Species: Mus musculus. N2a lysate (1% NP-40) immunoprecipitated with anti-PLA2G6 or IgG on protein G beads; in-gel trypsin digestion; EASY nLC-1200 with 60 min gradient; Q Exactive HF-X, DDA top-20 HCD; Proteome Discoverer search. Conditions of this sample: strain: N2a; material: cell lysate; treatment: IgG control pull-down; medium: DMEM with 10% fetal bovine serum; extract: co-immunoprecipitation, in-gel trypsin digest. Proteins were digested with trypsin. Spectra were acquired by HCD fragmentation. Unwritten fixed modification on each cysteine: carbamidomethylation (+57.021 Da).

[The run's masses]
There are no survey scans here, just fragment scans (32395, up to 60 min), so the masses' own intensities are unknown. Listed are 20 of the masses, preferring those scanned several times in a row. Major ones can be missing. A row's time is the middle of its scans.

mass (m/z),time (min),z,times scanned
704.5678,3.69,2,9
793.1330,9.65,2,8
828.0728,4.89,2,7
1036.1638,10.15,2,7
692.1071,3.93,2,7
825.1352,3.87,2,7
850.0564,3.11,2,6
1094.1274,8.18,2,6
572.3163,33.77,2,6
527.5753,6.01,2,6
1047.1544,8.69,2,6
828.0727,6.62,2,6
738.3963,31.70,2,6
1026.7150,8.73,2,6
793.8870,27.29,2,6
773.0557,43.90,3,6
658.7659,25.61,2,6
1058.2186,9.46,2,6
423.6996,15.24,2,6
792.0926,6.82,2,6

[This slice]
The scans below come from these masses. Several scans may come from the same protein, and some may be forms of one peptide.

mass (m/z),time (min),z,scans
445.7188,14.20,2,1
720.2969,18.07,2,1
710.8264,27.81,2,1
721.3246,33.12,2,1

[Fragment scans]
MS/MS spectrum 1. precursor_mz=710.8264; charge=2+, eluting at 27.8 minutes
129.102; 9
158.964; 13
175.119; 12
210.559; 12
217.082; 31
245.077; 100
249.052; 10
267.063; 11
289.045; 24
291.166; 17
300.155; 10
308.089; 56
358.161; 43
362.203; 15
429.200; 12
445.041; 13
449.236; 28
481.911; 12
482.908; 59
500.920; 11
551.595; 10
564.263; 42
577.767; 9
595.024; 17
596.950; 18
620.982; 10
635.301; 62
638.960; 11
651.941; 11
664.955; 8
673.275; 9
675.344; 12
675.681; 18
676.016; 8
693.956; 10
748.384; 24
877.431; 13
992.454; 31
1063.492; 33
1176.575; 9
Peak assignments: {"y1-H2O": 129.102, "a2": 217.082, "b2": 245.077, "y3": 291.166, "int(LAD)": 300.155, "b3": 358.161, "y4": 362.203, "b4": 429.200, "y5": 449.236, "y6": 564.263, "y7": 635.301, "b6": 673.275, "y8": 748.384, "y9": 877.431, "y10": 992.454, "y11": 1063.492, "y12": 1176.575}
Candidate: DELADEIAN[Deamidated]SASGK
Chance of being right: 99%
Lower-ranked matches: none close
Protein: Myosin-10 (Myh10, Q61879)

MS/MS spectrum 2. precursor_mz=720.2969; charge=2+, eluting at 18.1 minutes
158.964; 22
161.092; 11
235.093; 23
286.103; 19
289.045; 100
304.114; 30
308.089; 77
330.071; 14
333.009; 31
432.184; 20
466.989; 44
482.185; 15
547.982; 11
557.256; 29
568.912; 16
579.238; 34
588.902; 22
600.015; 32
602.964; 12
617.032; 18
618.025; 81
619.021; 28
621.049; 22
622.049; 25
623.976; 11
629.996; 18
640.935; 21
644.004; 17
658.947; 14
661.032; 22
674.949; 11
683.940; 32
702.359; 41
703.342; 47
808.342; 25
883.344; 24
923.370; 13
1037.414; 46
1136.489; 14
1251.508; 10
Peak assignments: {"a2": 161.092, "b3-H2O": 286.103, "b3": 304.114, "y4": 482.185, "y5": 579.238, "y7": 808.342, "y8": 923.370, "y9": 1037.414, "y10": 1136.489, "y11": 1251.508}
Candidate: TSDVNDTQPPQSE and a sodium ion in place of a proton (+21.982 Da), position not fixed by the fragments
Chance of being right: 90%
Lower-ranked matches: none close
Protein: Myosin-10 (Myh10, Q61879)

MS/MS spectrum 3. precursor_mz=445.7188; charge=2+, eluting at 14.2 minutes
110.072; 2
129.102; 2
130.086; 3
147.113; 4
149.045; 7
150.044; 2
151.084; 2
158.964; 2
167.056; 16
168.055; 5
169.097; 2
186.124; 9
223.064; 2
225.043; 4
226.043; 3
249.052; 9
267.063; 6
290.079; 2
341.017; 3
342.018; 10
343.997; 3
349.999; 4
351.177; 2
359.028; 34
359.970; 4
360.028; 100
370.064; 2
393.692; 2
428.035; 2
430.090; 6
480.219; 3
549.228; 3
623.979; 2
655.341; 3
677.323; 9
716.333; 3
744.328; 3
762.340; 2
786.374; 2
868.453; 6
Peak assignments: {"immonium H": 110.072, "y1-H2O": 129.102, "y1-NH3": 130.086, "y1": 147.113, "a2": 186.124, "b3": 351.177, "b4": 480.219, "y5": 677.323, "a6": 716.333, "b6": 744.328}
Candidate: NVHELEK, carrying a sodium ion in place of a proton (+21.982 Da) at an undetermined site
Chance of being right: 40%
Lower-ranked matches: none close
Protein: Myosin-10 (Myh10, Q61879) (or a close relative), if the peptide is right

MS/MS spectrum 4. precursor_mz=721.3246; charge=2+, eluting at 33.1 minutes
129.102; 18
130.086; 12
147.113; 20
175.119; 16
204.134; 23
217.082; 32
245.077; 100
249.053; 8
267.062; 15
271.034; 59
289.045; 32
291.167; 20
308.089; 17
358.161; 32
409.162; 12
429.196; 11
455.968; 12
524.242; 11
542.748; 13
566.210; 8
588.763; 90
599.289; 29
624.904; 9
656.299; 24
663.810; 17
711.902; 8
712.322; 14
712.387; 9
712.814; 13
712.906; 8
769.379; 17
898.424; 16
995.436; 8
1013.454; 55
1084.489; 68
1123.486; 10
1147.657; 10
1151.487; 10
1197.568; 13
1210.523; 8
Peak assignments: no assignments
Candidate: no peptide assigned

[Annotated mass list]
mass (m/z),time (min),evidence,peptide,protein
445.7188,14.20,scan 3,"NVHELEK and a sodium ion in place of a proton (+21.982 Da), position not fixed by the fragments (only a guess)","Myh10 (or a close relative), if the peptide is right"
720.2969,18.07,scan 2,"TSDVNDTQPPQSE, carrying a sodium ion in place of a proton (+21.982 Da) at an undetermined site",Myh10
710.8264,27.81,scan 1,DELADEIAN[Deamidated]SASGK,Myh10
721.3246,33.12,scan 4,not assigned,-

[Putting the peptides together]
- Scans 1 and 2: 2 peptides of Myosin-10 (Myh10, Q61879). These scans cover residues 1711-1724 and 1964-1976 of its 1976 residues. Scan 3 may belong here too.